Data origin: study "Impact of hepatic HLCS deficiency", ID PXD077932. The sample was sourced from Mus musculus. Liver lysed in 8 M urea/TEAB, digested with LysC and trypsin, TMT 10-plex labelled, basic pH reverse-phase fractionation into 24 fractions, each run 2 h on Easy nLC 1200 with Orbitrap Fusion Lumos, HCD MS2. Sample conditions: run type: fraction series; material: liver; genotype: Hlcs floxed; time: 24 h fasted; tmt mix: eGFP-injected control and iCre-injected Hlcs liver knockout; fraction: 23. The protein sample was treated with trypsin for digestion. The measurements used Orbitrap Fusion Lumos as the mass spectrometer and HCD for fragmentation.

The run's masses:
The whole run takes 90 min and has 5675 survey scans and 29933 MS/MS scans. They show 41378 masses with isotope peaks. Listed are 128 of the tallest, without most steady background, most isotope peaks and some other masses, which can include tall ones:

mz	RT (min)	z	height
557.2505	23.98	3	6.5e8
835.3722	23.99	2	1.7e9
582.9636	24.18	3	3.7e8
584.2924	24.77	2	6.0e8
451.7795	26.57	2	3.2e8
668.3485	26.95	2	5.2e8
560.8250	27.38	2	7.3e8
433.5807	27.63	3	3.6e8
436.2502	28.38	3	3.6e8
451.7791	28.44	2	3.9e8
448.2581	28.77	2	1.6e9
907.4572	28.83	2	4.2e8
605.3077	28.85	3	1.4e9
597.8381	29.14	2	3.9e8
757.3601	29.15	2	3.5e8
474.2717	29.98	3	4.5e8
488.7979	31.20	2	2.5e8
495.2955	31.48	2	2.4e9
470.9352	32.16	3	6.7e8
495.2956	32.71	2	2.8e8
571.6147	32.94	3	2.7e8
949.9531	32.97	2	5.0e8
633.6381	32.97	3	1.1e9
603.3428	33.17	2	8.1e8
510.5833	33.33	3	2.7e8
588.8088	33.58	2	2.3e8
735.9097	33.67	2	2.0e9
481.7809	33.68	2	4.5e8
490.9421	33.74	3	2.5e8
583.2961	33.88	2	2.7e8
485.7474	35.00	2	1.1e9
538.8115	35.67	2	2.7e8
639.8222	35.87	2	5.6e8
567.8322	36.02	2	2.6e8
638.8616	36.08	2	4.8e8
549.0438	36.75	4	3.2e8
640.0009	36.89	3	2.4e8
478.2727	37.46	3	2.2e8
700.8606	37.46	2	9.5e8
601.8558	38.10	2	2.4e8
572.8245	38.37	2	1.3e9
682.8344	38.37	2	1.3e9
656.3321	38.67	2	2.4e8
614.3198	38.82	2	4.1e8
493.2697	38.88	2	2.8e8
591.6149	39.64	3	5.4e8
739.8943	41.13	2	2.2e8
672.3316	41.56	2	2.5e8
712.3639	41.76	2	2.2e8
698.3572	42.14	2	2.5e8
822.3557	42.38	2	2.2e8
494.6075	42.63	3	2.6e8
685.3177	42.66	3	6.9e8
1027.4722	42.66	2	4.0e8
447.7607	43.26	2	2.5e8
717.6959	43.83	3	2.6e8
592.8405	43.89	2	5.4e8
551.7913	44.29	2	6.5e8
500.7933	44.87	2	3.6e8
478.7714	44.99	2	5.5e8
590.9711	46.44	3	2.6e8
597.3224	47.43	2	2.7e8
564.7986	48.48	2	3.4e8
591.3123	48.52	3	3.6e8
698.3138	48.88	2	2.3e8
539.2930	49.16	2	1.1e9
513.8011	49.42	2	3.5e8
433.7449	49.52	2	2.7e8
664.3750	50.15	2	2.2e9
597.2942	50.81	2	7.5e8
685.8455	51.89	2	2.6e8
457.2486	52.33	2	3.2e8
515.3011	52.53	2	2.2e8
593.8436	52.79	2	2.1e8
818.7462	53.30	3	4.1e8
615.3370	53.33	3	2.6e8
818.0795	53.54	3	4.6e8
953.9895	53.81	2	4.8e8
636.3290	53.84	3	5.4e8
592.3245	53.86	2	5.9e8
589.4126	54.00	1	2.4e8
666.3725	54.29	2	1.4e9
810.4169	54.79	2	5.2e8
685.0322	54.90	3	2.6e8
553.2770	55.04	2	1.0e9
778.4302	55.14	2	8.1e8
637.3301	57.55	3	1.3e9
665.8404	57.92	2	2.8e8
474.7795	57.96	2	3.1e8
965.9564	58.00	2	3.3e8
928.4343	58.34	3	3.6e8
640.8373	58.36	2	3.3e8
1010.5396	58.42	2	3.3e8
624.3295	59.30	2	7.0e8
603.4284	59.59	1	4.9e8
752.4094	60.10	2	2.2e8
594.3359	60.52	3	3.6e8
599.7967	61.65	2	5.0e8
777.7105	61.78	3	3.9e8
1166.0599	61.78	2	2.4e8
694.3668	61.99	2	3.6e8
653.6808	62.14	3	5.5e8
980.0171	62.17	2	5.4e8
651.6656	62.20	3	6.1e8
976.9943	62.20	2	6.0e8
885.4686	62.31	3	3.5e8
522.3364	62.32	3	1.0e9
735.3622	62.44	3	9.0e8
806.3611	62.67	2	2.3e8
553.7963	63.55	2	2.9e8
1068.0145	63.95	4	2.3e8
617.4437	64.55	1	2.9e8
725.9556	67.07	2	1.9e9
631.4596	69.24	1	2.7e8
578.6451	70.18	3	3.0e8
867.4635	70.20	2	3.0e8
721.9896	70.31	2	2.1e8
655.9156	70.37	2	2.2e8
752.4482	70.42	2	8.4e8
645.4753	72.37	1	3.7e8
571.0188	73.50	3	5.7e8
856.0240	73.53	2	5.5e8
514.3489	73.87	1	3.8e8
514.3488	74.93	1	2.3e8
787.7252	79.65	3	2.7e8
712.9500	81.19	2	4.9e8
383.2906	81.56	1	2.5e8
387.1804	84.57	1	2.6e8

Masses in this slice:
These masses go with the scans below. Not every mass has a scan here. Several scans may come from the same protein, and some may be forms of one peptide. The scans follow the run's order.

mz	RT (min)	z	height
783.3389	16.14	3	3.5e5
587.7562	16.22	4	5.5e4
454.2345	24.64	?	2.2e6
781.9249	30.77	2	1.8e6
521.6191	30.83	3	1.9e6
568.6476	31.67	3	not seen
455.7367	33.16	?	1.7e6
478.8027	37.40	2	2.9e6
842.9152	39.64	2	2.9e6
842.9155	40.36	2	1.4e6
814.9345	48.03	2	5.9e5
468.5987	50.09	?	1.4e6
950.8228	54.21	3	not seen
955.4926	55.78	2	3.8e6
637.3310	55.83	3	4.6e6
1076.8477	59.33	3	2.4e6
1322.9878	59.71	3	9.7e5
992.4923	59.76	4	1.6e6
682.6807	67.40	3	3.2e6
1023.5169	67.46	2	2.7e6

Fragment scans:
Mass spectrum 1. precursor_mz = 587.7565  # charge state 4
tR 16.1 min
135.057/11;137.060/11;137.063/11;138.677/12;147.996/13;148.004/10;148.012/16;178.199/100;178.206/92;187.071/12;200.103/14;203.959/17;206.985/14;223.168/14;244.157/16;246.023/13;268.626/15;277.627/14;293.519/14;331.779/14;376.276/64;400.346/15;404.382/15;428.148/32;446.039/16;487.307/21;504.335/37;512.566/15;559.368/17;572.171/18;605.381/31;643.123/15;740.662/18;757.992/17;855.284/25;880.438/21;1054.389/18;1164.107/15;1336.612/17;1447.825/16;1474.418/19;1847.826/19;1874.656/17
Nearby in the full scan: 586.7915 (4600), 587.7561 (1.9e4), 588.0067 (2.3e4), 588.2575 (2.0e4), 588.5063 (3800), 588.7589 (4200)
Top hit: C(+57.02)GGHC(+57.02)PGEAQQSQAC(+57.02)DTQK(+229.16) (90%)
Source protein: Properdin (Cfp, P11680)
Marked peaks: y1 (376.276); y2 (504.335); y3 (605.381); y5 (880.438); b5 (572.171); b8 (855.284); b8^2 (428.148); b10 (1054.389); y2-NH3 (487.307); y2-NH3^2 (244.157)

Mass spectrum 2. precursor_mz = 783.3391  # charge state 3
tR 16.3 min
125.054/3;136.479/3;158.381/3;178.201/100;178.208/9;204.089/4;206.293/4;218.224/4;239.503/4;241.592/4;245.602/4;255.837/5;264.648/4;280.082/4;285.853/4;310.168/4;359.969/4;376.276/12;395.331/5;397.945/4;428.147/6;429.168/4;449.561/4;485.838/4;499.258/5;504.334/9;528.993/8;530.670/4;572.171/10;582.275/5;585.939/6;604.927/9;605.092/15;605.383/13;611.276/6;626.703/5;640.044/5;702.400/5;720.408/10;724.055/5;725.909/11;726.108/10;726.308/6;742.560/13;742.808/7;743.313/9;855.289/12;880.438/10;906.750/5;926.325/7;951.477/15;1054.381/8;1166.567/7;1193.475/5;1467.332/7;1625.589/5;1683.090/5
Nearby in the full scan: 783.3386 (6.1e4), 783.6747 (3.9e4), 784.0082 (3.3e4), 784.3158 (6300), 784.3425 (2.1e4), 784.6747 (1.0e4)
Same neutral mass as scan 1, in a different charge state and at about the same time. Recurring here: scan 1's b5, b8, b8^2, b10, y1, y2, y3 and y5.
Top hit: C(+57.02)GGHC(+57.02)PGEAQQSQAC(+57.02)DTQK(+229.16) (99%)
Source protein: Properdin (Cfp, P11680)
Marked peaks: y1 (376.276); y2 (504.334); y3 (605.383); y4 (720.408); y5 (880.438); y6 (951.477); y8 (1166.567); b5 (572.171); b8 (855.289); b8^2 (428.147); b9 (926.325); b10 (1054.381); y4-H2O (702.400); PGEAQQ internal (611.276)

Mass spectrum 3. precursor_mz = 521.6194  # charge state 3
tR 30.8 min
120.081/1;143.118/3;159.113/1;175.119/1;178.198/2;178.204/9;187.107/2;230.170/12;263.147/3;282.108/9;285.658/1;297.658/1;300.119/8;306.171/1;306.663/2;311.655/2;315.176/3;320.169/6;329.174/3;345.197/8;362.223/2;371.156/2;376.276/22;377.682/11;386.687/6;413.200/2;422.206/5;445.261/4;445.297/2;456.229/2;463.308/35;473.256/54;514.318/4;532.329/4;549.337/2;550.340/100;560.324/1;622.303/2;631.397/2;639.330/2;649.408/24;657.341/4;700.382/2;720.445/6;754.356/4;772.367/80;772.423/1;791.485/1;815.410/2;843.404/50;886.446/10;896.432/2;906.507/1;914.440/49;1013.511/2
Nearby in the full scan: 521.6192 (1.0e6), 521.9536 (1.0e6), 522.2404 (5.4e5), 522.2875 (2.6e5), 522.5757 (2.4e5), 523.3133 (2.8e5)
Top hit: (+229.16)-DQPSDAAVSSK(+229.16) (99%)
Source protein: Mitogen-activated protein kinase 9 (Mapk9, Q9WTU6)
Marked peaks: y1 (376.276); y2 (463.308); y3 (550.340); y4 (649.408); y5 (720.445); y6 (791.485); y7 (906.507); b1 (345.197); b2 (473.256); b4 (657.341); b5 (772.367); b6 (843.404); b7 (914.440); b8 (1013.511); y2-H2O (445.297); y3-H2O (532.329); y4-H2O (631.397); b2-NH3 (456.229); b4-H2O (639.330); b5-H2O (754.356); b7-H2O (896.432); a2 (445.261); a6 (815.410); a7 (886.446); VS-CO internal (159.113); VS internal (187.107); PSD-H2O internal (282.108); PSD internal (300.119); PSDA internal (371.156); whole tag (230.170)

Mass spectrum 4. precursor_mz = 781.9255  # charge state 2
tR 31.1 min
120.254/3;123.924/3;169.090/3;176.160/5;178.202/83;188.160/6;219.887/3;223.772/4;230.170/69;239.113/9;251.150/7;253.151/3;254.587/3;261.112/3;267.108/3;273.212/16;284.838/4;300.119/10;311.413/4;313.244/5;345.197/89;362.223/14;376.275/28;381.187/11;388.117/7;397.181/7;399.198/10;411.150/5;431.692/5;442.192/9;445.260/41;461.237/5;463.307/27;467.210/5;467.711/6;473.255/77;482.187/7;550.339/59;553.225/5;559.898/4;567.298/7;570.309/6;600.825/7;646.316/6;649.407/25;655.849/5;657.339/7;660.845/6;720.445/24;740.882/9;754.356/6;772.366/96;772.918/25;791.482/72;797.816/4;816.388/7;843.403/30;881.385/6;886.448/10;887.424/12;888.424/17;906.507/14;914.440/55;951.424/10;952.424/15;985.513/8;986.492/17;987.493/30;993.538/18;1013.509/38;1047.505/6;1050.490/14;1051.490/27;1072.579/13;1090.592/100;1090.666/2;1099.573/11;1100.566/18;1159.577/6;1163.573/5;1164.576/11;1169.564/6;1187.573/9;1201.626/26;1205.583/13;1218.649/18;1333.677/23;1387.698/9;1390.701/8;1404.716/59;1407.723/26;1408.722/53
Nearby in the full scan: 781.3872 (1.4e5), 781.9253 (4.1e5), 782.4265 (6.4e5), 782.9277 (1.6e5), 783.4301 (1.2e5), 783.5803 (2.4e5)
The same neutral mass as scan 3, in a different charge state and at about the same time. Recurring here: that scan's b8, y1, y2, y3, y4, y5, y6 and y7.
Top hit: (+229.16)-DQPSDAAVSSK(+229.16) (99%)
Source protein: Mitogen-activated protein kinase 9 (Mapk9, Q9WTU6)
Marked peaks: y1 (376.275); y2 (463.307); y3 (550.339); y4 (649.407); y5 (720.445); y6 (791.482); y7 (906.507); y8 (993.538); y9 (1090.592); y10 (1218.649); b1 (345.197); b2 (473.255); b3 (570.309); b4 (657.339); b5 (772.366); b6 (843.403); b7 (914.440); b8 (1013.509); b10 (1187.573); y9-H2O (1072.579); y10-NH3 (1201.626); y10-H2O^2 (600.825); b5-H2O (754.356); b10-H2O (1169.564); a2 (445.260); a7 (886.448); a8 (985.513); a10 (1159.577); prec-H2O^2 (772.918); PSD internal (300.119); PSDAA internal (442.192); whole tag (230.170)

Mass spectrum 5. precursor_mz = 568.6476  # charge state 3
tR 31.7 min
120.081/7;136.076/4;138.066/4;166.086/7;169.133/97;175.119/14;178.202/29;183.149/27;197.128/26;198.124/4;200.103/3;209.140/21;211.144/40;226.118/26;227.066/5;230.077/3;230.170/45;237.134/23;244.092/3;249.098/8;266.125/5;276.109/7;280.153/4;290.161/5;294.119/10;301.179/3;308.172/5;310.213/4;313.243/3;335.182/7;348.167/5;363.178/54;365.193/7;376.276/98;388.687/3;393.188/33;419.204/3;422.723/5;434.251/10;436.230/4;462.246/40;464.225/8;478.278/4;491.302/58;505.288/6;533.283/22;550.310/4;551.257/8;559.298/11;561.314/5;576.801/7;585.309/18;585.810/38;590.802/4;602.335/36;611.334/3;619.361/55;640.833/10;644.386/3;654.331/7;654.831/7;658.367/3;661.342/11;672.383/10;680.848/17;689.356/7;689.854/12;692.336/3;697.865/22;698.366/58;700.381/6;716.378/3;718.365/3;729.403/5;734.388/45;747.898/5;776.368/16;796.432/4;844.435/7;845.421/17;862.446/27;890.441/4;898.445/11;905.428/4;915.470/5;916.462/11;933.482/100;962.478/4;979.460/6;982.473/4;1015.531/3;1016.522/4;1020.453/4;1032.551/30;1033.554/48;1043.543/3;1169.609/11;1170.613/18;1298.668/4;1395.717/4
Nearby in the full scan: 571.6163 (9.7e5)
Top hit: IPVPQHVAQDQDK(+229.16) (99%)
Source protein: Probable leucine--tRNA ligase, mitochondrial (Lars2, Q8VDC0)
Marked peaks: y1 (376.276); y2 (491.302); y3 (619.361); y4 (734.388); y5 (862.446); y6 (933.482); y7 (1032.551); y8 (1169.609); y8^2 (585.309); y10^2 (697.865); b2 (211.144); b3 (310.213); b6 (672.383); y3-NH3 (602.335); y3-H2O^2 (301.179); y4-H2O (716.378); y5-H2O (844.435); y5-NH3 (845.421); y5-H2O^2 (422.723); y6-H2O (915.470); y6-NH3 (916.462); y7-NH3 (1015.531); y8-NH3^2 (576.801); y10-NH3^2 (689.356); a2 (183.149); a6 (644.386); PV-CO internal (169.133); PV internal (197.128); PQ-CO internal (198.124); AQ internal (200.103); HV-CO internal (209.140); PQ internal (226.118); HV internal (237.134); QD internal (244.092); QH internal (266.125); HVA internal (308.172); PQH internal (363.178); QHV internal (365.193); QHVA internal (436.230); VPQH internal (462.246); PQHVA internal (533.283); PVPQH internal (559.298); PVPQHV internal (658.367); PQHVAQ internal (661.342); whole tag (230.170); y10-NH3^2 13C (689.854)

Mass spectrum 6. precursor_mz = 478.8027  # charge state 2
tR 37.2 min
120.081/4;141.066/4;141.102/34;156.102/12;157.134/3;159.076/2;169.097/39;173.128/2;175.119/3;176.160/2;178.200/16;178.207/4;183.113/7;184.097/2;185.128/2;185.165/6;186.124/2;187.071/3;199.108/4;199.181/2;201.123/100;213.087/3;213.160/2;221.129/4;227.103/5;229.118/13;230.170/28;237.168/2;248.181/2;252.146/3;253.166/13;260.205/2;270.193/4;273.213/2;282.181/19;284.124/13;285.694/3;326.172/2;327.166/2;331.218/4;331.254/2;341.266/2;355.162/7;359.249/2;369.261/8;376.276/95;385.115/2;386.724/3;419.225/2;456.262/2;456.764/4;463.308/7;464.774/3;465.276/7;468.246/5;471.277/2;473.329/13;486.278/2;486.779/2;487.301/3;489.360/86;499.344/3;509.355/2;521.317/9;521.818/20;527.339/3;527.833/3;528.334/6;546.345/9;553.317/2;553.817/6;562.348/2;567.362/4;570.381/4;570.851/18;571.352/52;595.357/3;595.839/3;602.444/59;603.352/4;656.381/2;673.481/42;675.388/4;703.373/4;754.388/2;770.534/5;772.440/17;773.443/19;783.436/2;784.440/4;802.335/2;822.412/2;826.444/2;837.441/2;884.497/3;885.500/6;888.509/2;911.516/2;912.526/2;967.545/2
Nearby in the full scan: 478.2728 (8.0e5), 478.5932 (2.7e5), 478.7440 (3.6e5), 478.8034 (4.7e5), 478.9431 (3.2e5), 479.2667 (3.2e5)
Top hit: ADPALIK(+229.16) (95%)
Source protein: Glutamyl-tRNA(Gln) amidotransferase subunit B, mitochondrial (Gatb, Q99JT1)
Marked peaks: y1 (376.276); y2 (489.360); y3 (602.444); y4 (673.481); y5 (770.534); b2 (187.071); b3 (284.124); b4 (355.162); b5 (468.246); y1-NH3 (359.249); a2 (159.076); a4 (327.166); PAL internal (282.181); whole tag (230.170)

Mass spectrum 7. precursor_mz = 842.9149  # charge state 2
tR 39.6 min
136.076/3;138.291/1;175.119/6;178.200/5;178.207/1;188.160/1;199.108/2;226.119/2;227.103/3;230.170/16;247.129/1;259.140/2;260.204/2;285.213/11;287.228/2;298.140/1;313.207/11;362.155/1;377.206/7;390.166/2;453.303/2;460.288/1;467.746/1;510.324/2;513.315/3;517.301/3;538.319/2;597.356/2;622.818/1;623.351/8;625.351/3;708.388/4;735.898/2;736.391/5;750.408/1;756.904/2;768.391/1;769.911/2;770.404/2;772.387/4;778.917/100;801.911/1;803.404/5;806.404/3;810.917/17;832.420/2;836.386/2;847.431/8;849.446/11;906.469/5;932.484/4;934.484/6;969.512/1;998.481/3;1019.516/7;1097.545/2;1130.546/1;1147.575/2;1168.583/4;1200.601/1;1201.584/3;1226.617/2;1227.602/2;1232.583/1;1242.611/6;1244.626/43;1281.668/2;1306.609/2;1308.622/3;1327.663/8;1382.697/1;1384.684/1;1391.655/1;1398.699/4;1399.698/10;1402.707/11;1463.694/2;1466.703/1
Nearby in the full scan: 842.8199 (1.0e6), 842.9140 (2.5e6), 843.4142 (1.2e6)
Top hit: (+229.16)-M(+15.99)PQSM(+15.99)PEYALTR (90%)
Source protein: Lon protease homolog 2, peroxisomal (Lonp2, Q9DBN5)
Marked peaks: y1 (175.119); y4 (460.288); y5 (623.351); y7 (849.446); y11 (1308.622); b1 (377.206); b5 (836.386); y2-NH3 (259.140); y7-NH3 (832.420); y8-CH4SO (932.484); y9-CH4SO (1019.516); y10-CH4SO (1147.575); y11-CH4SO (1244.626); b3-CH4SO (538.319); b4-CH4SO (625.351); b5-CH4SO (772.387); b7-CH4SO (998.481); b9-CH4SO (1232.583); b10-H2O (1391.655); prec-CH4SO^2 (810.917); imm(Y) (136.076); whole tag (230.170)

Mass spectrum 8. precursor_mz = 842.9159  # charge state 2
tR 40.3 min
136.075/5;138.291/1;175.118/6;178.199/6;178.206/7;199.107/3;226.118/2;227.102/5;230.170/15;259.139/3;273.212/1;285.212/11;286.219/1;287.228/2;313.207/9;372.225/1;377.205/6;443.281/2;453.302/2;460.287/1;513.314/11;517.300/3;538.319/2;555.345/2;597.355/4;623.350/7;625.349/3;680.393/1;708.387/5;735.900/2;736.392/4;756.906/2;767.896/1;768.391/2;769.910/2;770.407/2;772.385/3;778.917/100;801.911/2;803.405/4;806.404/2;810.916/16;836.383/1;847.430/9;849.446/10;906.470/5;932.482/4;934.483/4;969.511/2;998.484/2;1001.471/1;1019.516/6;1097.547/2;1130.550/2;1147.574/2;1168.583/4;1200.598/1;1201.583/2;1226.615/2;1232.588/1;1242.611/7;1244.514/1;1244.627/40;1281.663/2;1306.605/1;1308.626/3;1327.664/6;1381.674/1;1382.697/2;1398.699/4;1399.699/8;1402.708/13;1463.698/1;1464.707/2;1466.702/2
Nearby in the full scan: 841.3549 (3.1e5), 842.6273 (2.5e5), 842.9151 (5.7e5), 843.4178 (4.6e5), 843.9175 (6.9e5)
The same precursor as scan 7. The peaks in common include that scan's b1, b5, y1, y4, y5, y7 and y11.
Top hit: (+229.16)-M(+15.99)PQSM(+15.99)PEYALTR (90%)
Source protein: Lon protease homolog 2, peroxisomal (Lonp2, Q9DBN5)
Marked peaks: y1 (175.118); y4 (460.287); y5 (623.350); y7 (849.446); y11 (1308.626); b1 (377.205); b5 (836.383); y2-NH3 (259.139); y3-NH3 (372.225); y8-CH4SO (932.482); y9-CH4SO (1019.516); y10-CH4SO (1147.574); y11-CH4SO (1244.627); b3-CH4SO (538.319); b4-CH4SO (625.349); b5-CH4SO (772.385); b7-CH4SO (998.484); b9-CH4SO (1232.588); prec-CH4SO^2 (810.916); imm(Y) (136.075); whole tag (230.170)

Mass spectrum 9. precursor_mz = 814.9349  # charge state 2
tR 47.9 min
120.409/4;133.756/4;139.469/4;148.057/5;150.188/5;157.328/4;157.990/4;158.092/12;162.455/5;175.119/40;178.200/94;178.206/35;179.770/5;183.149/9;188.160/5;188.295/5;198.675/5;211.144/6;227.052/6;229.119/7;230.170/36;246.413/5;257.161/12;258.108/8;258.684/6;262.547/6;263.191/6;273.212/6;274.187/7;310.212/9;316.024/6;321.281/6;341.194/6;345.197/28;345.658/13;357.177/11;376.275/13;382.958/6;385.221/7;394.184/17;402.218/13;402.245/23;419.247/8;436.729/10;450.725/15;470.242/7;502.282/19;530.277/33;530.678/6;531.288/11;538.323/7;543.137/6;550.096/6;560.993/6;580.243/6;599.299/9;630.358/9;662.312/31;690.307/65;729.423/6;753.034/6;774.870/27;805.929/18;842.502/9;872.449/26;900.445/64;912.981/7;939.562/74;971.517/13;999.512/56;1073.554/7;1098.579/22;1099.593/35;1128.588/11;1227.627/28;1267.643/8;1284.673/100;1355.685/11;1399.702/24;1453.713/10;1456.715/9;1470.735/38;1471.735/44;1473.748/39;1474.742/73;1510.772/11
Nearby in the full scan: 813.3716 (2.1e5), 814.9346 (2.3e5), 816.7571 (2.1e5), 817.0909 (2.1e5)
Top hit: (+229.16)-DGQC(+57.02)PLVVEQVR (99%)
Source protein: Leucine-rich repeat-containing protein 47 (Lrrc47, Q505F5)
Marked peaks: y1 (175.119); y2 (274.187); y3 (402.245); y4 (531.288); y5 (630.358); y6 (729.423); y7 (842.502); y8 (939.562); y9 (1099.593); y11 (1284.673); b1 (345.197); b2 (402.218); b3 (530.277); b4 (690.307); b6 (900.445); b7 (999.512); b8 (1098.579); b9 (1227.627); b10 (1355.685); y1-NH3 (158.092); y2-NH3 (257.161); y3-NH3 (385.221); y11-NH3 (1267.643); a3 (502.282); a4 (662.312); a6 (872.449); a7 (971.517); prec-H2O^2 (805.929); PL-CO internal (183.149); PL internal (211.144); VE internal (229.119); EQ internal (258.108); PLV internal (310.212); VEQ internal (357.177); C(+57.02)PLV internal (470.242); PLVVE internal (538.323); whole tag (230.170)

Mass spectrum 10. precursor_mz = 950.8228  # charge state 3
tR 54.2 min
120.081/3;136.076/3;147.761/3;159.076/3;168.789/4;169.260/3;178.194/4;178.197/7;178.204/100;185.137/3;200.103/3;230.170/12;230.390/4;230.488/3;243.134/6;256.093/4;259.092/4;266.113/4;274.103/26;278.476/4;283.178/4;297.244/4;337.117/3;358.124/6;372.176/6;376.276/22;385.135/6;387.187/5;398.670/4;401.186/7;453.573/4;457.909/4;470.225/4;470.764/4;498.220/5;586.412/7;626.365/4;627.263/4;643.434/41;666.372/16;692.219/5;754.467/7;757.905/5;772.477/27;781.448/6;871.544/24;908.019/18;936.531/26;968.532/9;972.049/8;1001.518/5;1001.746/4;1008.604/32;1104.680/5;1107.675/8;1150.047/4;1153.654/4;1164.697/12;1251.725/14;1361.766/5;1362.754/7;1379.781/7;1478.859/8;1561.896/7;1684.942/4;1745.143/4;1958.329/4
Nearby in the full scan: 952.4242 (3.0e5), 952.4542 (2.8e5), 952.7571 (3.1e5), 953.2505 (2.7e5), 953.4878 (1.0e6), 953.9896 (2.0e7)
Top hit: TGDLEEAQAGP(+15.99)GVMVQSGVHVEGPLK(+229.16) (60%) or TGDLEEAQAGPGVM(+15.99)VQSGVHVEGPLK(+229.16) (35%)
Source protein: ATP-binding cassette sub-family D member 1 (Abcd1, P48410)
Marked peaks, assuming the first: y1 (376.276); y3 (586.412); y4 (643.434); y5 (772.477); y6 (871.544); y7 (1008.604); y8 (1107.675); y9 (1164.697); y10 (1251.725); y10^2 (626.365); y11 (1379.781); y12 (1478.859); y17^2 (968.532); b2 (159.076); b3 (274.103); b4 (387.187); y5-H2O (754.467); y11-H2O (1361.766); y11-NH3 (1362.754); b3-H2O (256.093); b5-H2O (498.220); b6-H2O (627.263); AQ internal (200.103); LE internal (243.134); EE internal (259.092); LEE internal (372.176); P(+15.99)GVM internal (401.186); whole tag (230.170)

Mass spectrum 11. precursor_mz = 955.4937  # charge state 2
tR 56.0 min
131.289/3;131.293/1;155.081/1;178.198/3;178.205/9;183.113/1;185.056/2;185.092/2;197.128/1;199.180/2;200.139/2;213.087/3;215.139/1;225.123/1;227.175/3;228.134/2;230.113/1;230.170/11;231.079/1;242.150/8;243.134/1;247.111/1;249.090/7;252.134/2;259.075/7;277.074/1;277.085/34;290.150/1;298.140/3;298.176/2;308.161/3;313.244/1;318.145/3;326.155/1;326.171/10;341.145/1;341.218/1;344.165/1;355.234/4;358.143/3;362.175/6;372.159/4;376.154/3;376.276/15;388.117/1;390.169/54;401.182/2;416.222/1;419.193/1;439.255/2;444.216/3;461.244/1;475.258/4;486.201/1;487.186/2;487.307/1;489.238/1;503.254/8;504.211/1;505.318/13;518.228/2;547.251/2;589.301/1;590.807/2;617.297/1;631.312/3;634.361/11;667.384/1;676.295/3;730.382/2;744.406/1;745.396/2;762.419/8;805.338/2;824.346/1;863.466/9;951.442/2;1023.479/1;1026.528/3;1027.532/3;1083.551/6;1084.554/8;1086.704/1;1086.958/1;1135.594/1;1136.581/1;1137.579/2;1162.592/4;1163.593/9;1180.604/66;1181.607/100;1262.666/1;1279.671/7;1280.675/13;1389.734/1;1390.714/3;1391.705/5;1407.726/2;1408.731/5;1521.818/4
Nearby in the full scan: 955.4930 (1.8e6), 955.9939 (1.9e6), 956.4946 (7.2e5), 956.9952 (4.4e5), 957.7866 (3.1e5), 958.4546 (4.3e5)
Top hit: M(+15.99)EIIQVPGYTQEEK(+229.16) (99%)
Source protein: Lon protease homolog 2, peroxisomal (Lonp2, Q9DBN5)
Marked peaks: y1 (376.276); y2 (505.318); y3 (634.361); y4 (762.419); y5 (863.466); y6 (1026.528); y7 (1083.551); y8 (1180.604); y8^2 (590.807); y9 (1279.671); y10 (1407.726); b2 (277.085); b3 (390.169); b4 (503.254); b5 (631.312); b6 (730.382); y2-H2O (487.307); y4-H2O (744.406); y4-NH3 (745.396); y8-H2O (1162.592); y10-NH3 (1390.714); b2-CH4SO (213.087); b2-H2O (259.075); b3-CH4SO (326.171); b3-H2O (372.159); b4-CH4SO (439.255); a2 (249.090); a3 (362.175); a4 (475.258); PG internal (155.081); VP internal (197.128); II-CO internal (199.180); QV-CO internal (200.139); EI-CO internal (215.139); EI-H2O internal (225.123); II internal (227.175); QV internal (228.134); TQ internal (230.113); IQ internal (242.150); EI internal (243.134); PGY internal (318.145); IQV internal (341.218); IIQ internal (355.234); PGYT internal (419.193); PGYTQ internal (547.251); PGYTQE internal (676.295); whole tag (230.170); y6 13C (1027.532); y7 13C (1084.554)

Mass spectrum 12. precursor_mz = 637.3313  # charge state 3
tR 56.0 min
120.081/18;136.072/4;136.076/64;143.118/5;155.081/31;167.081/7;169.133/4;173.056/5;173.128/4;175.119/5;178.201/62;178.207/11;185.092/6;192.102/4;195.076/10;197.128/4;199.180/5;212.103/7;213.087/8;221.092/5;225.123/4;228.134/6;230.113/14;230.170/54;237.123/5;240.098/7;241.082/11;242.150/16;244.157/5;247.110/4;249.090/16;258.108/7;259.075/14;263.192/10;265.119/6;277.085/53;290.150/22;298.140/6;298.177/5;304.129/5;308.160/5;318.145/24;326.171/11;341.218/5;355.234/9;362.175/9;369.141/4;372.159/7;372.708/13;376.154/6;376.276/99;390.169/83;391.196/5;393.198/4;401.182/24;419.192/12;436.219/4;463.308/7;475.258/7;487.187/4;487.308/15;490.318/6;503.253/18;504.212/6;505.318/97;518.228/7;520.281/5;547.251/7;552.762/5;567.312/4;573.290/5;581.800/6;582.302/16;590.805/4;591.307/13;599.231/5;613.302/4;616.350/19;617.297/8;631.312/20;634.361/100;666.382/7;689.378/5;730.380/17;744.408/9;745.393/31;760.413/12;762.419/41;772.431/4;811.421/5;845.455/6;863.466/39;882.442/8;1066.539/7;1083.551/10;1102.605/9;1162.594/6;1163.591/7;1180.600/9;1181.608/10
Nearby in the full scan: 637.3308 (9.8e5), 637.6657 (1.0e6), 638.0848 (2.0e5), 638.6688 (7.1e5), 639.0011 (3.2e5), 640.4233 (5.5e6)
The same neutral mass as scan 11, in a different charge state and at about the same time. Shared peaks include scan 11's y1, y2, y3, y4, y5, y7, y8 and y8^2.
Top hit: M(+15.99)EIIQVPGYTQEEK(+229.16) (99%)
Source protein: Lon protease homolog 2, peroxisomal (Lonp2, Q9DBN5)
Marked peaks: y1 (376.276); y2 (505.318); y3 (634.361); y4 (762.419); y5 (863.466); y7 (1083.551); y8 (1180.600); y8^2 (590.805); b2 (277.085); b3 (390.169); b4 (503.253); b5 (631.312); b6 (730.380); y2-H2O (487.308); y2-H2O^2 (244.157); y3-H2O (616.350); y4-H2O (744.408); y4-NH3 (745.393); y4-H2O^2 (372.708); y5-H2O (845.455); y8-H2O (1162.594); y8-H2O^2 (581.800); b2-CH4SO (213.087); b2-H2O (259.075); b3-CH4SO (326.171); b3-H2O (372.159); b5-CH4SO (567.312); b5-H2O (613.302); b6-CH4SO (666.382); a2 (249.090); a3 (362.175); a4 (475.258); PG internal (155.081); VP-CO internal (169.133); VP internal (197.128); TQ-H2O internal (212.103); GY internal (221.092); QV internal (228.134); TQ internal (230.113); YT-CO internal (237.123); QE-H2O internal (240.098); IQ internal (242.150); QE internal (258.108); YT internal (265.119); PGY internal (318.145); IQV internal (341.218); IIQ internal (355.234); PGYT internal (419.192); PGYTQ internal (547.251); imm(Y) (136.076); whole tag (230.170); y8-H2O 13C (1163.591); y8 13C (1181.608)

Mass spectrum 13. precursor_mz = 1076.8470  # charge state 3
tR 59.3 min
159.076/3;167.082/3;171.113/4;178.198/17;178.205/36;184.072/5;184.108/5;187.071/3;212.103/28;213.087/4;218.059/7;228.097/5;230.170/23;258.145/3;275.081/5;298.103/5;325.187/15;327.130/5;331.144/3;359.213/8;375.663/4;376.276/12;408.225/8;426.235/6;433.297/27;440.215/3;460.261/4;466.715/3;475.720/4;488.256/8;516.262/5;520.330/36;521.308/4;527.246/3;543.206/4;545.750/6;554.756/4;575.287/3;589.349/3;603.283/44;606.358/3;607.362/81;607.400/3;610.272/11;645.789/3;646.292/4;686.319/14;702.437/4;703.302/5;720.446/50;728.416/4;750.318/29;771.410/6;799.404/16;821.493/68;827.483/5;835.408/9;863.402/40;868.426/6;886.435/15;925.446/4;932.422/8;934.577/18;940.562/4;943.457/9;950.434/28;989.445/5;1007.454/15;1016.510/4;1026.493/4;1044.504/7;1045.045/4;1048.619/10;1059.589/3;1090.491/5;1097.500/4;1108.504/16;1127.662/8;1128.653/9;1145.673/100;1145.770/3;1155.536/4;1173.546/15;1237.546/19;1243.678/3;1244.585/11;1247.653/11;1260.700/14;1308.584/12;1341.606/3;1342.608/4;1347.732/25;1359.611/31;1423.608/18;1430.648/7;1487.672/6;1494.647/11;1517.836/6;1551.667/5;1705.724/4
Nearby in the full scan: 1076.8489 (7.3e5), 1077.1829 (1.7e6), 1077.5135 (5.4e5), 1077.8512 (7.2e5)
Top hit: (+229.16)-EEDM(+15.99)LSGTEADAGC(+57.02)GLSDPNLTLSSGK(+229.16) (99%)
Source protein: Leucine-rich repeat-containing protein 47 (Lrrc47, Q505F5)
Marked peaks: y1 (376.276); y2 (433.297); y3 (520.330); y4 (607.362); y5 (720.446); y6 (821.493); y7 (934.577); y8 (1048.619); y9 (1145.673); y10 (1260.700); y11 (1347.732); y13 (1517.836); b1 (359.213); b2 (488.256); b3 (603.283); b4 (750.318); b5 (863.402); b6 (950.434); b7 (1007.454); b8 (1108.504); b9 (1237.546); b10 (1308.584); b11 (1423.608); b12 (1494.647); b13 (1551.667); y4-H2O (589.349); y5-H2O (702.437); y9-H2O (1127.662); y9-NH3 (1128.653); y10-NH3 (1243.678); b4-CH4SO (686.319); b5-CH4SO (799.404); b6-CH4SO (886.435); b6-H2O (932.422); b7-CH4SO (943.457); b7-H2O (989.445); b8-CH4SO (1044.504); b8-H2O (1090.491); b9-CH4SO (1173.546); b10-CH4SO (1244.585); b11-CH4SO (1359.611); b12-CH4SO (1430.648); b13-CH4SO (1487.672); a2 (460.261); a3 (575.287); a5 (835.408); GT internal (159.076); GL internal (171.113); PN-CO internal (184.108); AD internal (187.071); PN internal (212.103); DP internal (213.087); GC(+57.02) internal (218.059); LSG internal (258.145); GC(+57.02)G internal (275.081); PNL internal (325.187); DPN internal (327.130); C(+57.02)GL internal (331.144); PNLT internal (426.235); DPNL internal (440.215); whole tag (230.170)

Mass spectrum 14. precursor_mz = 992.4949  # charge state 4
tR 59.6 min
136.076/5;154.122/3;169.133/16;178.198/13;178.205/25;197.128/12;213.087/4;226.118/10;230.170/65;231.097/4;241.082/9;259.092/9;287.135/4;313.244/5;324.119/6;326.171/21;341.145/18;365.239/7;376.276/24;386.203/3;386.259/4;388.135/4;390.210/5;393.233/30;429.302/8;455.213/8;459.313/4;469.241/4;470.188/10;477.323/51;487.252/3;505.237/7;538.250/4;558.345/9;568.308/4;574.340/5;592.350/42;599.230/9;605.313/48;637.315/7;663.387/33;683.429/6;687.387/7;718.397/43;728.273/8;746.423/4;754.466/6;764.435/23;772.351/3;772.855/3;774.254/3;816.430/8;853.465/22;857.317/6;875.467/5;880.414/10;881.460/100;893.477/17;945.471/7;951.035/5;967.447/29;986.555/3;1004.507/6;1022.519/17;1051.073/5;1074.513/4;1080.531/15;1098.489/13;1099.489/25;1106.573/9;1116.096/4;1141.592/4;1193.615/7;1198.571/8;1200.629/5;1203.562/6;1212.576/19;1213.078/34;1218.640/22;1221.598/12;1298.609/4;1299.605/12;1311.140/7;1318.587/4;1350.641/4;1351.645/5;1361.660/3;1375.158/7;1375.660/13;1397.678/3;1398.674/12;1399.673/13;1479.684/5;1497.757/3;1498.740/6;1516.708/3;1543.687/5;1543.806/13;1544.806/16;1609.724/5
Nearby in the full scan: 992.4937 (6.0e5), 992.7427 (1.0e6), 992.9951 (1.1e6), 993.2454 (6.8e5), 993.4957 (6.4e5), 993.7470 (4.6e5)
Top hit: (+229.16)-YPDLYPQDEEEEEEAK(+229.16)PVEPVEETADTK(+229.16) (99%)
Source protein: Mitochondrial intermembrane space import and assembly protein 40 (Chchd4, Q8VEA4)
Marked peaks: y1 (376.276); y2 (477.323); y3 (592.350); y4 (663.387); y5 (764.435); y6 (893.477); y7 (1022.519); y9 (1218.640); y12 (1543.806); y13^2 (951.035); y14^2 (986.555); y15^2 (1051.073); b1 (393.233); b3 (605.313); b4 (718.397); b5 (881.460); b7 (1106.573); b8 (1221.598); b9 (1350.641); b10 (1479.684); b16^2 (1212.576); b19^2 (1375.158); y2-H2O (459.313); y3-H2O (574.340); y5-H2O (746.423); y6-H2O (875.467); y7-H2O (1004.507); y9-H2O (1200.629); b16-H2O^2 (1203.562); a1 (365.239); a5 (853.465); PV-CO internal (169.133); PV internal (197.128); PD internal (213.087); PQ internal (226.118); ET internal (231.097); EE-H2O internal (241.082); EE internal (259.092); PDL internal (326.171); PQD internal (341.145); EEE internal (388.135); AK(+229.16) internal (429.302); EPVE internal (455.213); PQDE internal (470.188); EAK(+229.16) internal (558.345); PQDEE internal (599.230); K(+229.16)PVE internal (683.429); EEAK(+229.16) internal (687.387); PQDEEE internal (728.273); imm(Y) (136.076); whole tag (230.170); b16^2 13C (1213.078); b9 13C (1351.645); b19^2 13C (1375.660); y12 13C (1544.806)

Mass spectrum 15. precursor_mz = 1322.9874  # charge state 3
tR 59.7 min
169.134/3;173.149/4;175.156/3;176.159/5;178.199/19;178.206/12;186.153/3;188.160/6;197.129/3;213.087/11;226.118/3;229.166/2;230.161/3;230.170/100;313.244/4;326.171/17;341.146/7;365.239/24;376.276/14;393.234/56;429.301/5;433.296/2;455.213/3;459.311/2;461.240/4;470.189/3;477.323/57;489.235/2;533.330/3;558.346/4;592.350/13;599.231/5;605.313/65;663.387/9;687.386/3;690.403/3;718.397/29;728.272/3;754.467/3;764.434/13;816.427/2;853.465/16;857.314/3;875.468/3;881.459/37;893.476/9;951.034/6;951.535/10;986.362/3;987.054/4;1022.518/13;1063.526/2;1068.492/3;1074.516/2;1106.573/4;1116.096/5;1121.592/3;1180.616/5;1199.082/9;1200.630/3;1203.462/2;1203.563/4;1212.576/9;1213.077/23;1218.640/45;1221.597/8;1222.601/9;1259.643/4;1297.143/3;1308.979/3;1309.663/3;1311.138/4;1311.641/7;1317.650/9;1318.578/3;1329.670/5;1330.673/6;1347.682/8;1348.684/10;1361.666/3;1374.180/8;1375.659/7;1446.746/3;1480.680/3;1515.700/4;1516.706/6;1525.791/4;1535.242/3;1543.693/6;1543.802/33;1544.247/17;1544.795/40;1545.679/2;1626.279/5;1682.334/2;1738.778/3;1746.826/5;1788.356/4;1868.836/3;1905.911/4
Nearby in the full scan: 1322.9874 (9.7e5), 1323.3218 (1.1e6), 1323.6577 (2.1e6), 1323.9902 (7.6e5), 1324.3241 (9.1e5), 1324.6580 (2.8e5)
Same neutral mass as scan 14, at another charge and at about the same time. Recurring here: that scan's y3, y4, y5, y6, y7, y9, y12 and y13^2.
Top hit: (+229.16)-YPDLYPQDEEEEEEAK(+229.16)PVEPVEETADTK(+229.16) (99%)
Source protein: Mitochondrial intermembrane space import and assembly protein 40 (Chchd4, Q8VEA4)
Marked peaks: y1 (376.276); y2 (477.323); y3 (592.350); y4 (663.387); y5 (764.434); y6 (893.476); y7 (1022.518); y8 (1121.592); y9 (1218.640); y10 (1347.682); y11 (1446.746); y12 (1543.802); y13^2 (951.034); b1 (393.234); b3 (605.313); b4 (718.397); b5 (881.459); b7 (1106.573); b8 (1221.597); b16^2 (1212.576); y2-H2O (459.311); y2-H2O^2 (230.161); y6-H2O (875.468); y9-H2O (1200.630); y10-H2O (1329.670); y12-H2O (1525.791); y23-NH3^2 (1535.242); b16-H2O^2 (1203.563); a1 (365.239); a4 (690.403); a5 (853.465); PV-CO internal (169.134); PV internal (197.129); PD internal (213.087); PQ internal (226.118); PDL internal (326.171); PQD internal (341.146); AK(+229.16) internal (429.301); EPVE internal (455.213); PQDE internal (470.189); PDLY internal (489.235); EAK(+229.16) internal (558.346); PQDEE internal (599.231); EEAK(+229.16) internal (687.386); PQDEEE internal (728.272); whole tag (230.170); y13^2 13C (951.535); b16^2 13C (1213.077); b8 13C (1222.601); y10-H2O 13C (1330.673); y10 13C (1348.684); y12 13C (1544.795)

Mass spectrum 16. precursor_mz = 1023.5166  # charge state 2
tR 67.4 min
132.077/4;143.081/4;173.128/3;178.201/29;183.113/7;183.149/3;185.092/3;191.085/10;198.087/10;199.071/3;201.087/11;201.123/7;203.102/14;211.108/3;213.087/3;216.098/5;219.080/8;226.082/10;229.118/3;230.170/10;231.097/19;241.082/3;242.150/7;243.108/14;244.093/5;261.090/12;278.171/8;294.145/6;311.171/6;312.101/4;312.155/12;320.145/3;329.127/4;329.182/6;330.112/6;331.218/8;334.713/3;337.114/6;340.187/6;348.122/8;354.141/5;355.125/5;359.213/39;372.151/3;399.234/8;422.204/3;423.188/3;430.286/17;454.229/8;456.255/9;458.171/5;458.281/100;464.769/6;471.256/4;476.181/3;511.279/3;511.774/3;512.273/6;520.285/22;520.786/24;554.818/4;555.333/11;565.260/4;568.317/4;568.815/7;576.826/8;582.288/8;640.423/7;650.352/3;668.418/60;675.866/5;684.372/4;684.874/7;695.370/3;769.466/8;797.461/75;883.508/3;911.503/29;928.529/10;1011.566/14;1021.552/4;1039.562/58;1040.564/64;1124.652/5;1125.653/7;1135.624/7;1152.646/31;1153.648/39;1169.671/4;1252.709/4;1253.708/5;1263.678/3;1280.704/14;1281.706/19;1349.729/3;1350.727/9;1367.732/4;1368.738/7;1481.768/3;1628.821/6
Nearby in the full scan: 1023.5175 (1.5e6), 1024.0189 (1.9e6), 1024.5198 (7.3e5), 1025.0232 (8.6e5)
Top hit: (+229.16)-EVPLENQLQSMEVTEA (99%)
Source protein: Serine--tRNA ligase, cytoplasmic (Sars1, P26638)
Marked peaks: y3 (320.145); b1 (359.213); b2 (458.281); b3 (555.333); b4 (668.418); b5 (797.461); b6 (911.503); b7 (1039.562); b8 (1152.646); b9 (1280.704); b10 (1367.732); y2-H2O (201.087); b7-H2O (1021.552); b8-NH3 (1135.624); b9-NH3 (1263.678); b10-H2O (1349.729); a1 (331.218); a2 (430.286); a4 (640.423); a5 (769.466); a6 (883.508); a7 (1011.566); a8 (1124.652); a9 (1252.709); VT-CO internal (173.128); VT-H2O internal (183.113); SM-CO internal (191.085); QS-H2O internal (198.087); VT internal (201.123); TE-CO internal (203.102); EV-H2O internal (211.108); TE-H2O internal (213.087); QS internal (216.098); SM internal (219.080); EN-H2O internal (226.082); EV internal (229.118); TE internal (231.097); QL internal (242.150); NQ internal (243.108); EN internal (244.093); ME internal (261.090); LQS-H2O internal (311.171); LQS internal (329.182); SME-H2O internal (330.112); PLE internal (340.187); SME internal (348.122); ENQ-H2O internal (354.141); ENQ internal (372.151); PLEN internal (454.229); QSME internal (476.181); PLENQ internal (582.288); PLENQL internal (695.370); whole tag (230.170); b7 13C (1040.564); b8 13C (1153.648); a9 13C (1253.708); b9 13C (1281.706); b10 13C (1368.738)

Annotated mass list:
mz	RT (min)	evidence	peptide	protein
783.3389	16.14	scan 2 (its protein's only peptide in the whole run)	C(+57.02)GGHC(+57.02)PGEAQQSQAC(+57.02)DTQK(+229.16)	Cfp (rests on one peptide)
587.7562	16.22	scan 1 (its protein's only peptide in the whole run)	C(+57.02)GGHC(+57.02)PGEAQQSQAC(+57.02)DTQK(+229.16)	Cfp (rests on one peptide)
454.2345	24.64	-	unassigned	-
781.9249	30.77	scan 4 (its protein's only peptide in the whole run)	(+229.16)-DQPSDAAVSSK(+229.16)	Mapk9 (rests on one peptide)
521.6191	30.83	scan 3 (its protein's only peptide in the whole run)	(+229.16)-DQPSDAAVSSK(+229.16)	Mapk9 (rests on one peptide)
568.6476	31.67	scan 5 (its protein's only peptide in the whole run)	IPVPQHVAQDQDK(+229.16)	Lars2 (rests on one peptide)
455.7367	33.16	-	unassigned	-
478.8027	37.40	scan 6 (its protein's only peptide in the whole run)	ADPALIK(+229.16)	Gatb (rests on one peptide)
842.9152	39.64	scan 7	(+229.16)-M(+15.99)PQSM(+15.99)PEYALTR	Lonp2
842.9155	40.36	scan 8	(+229.16)-M(+15.99)PQSM(+15.99)PEYALTR	Lonp2
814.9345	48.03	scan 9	(+229.16)-DGQC(+57.02)PLVVEQVR	Lrrc47
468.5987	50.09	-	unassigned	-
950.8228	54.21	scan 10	TGDLEEAQAGP(+15.99)GVMVQSGVHVEGPLK(+229.16) (site uncertain)	Abcd1
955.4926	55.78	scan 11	M(+15.99)EIIQVPGYTQEEK(+229.16)	Lonp2
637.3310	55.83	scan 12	M(+15.99)EIIQVPGYTQEEK(+229.16)	Lonp2
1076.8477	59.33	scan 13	(+229.16)-EEDM(+15.99)LSGTEADAGC(+57.02)GLSDPNLTLSSGK(+229.16)	Lrrc47
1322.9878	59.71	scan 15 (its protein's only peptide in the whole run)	(+229.16)-YPDLYPQDEEEEEEAK(+229.16)PVEPVEETADTK(+229.16)	Chchd4 (rests on one peptide)
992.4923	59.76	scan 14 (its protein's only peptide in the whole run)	(+229.16)-YPDLYPQDEEEEEEAK(+229.16)PVEPVEETADTK(+229.16)	Chchd4 (rests on one peptide)
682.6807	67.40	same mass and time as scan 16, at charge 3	(+229.16)-EVPLENQLQSMEVTEA	Sars1
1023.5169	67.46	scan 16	(+229.16)-EVPLENQLQSMEVTEA	Sars1

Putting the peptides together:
- Scans 7, 8, 11 and 12: 2 peptides of Lon protease homolog 2, peroxisomal (Lonp2, Q9DBN5). These scans cover residues 300-311 and 505-518 of its 852 residues.
- Scans 9 and 13: 2 peptides of Leucine-rich repeat-containing protein 47 (Lrrc47, Q505F5). These scans cover residues 514-552 of its 581 residues.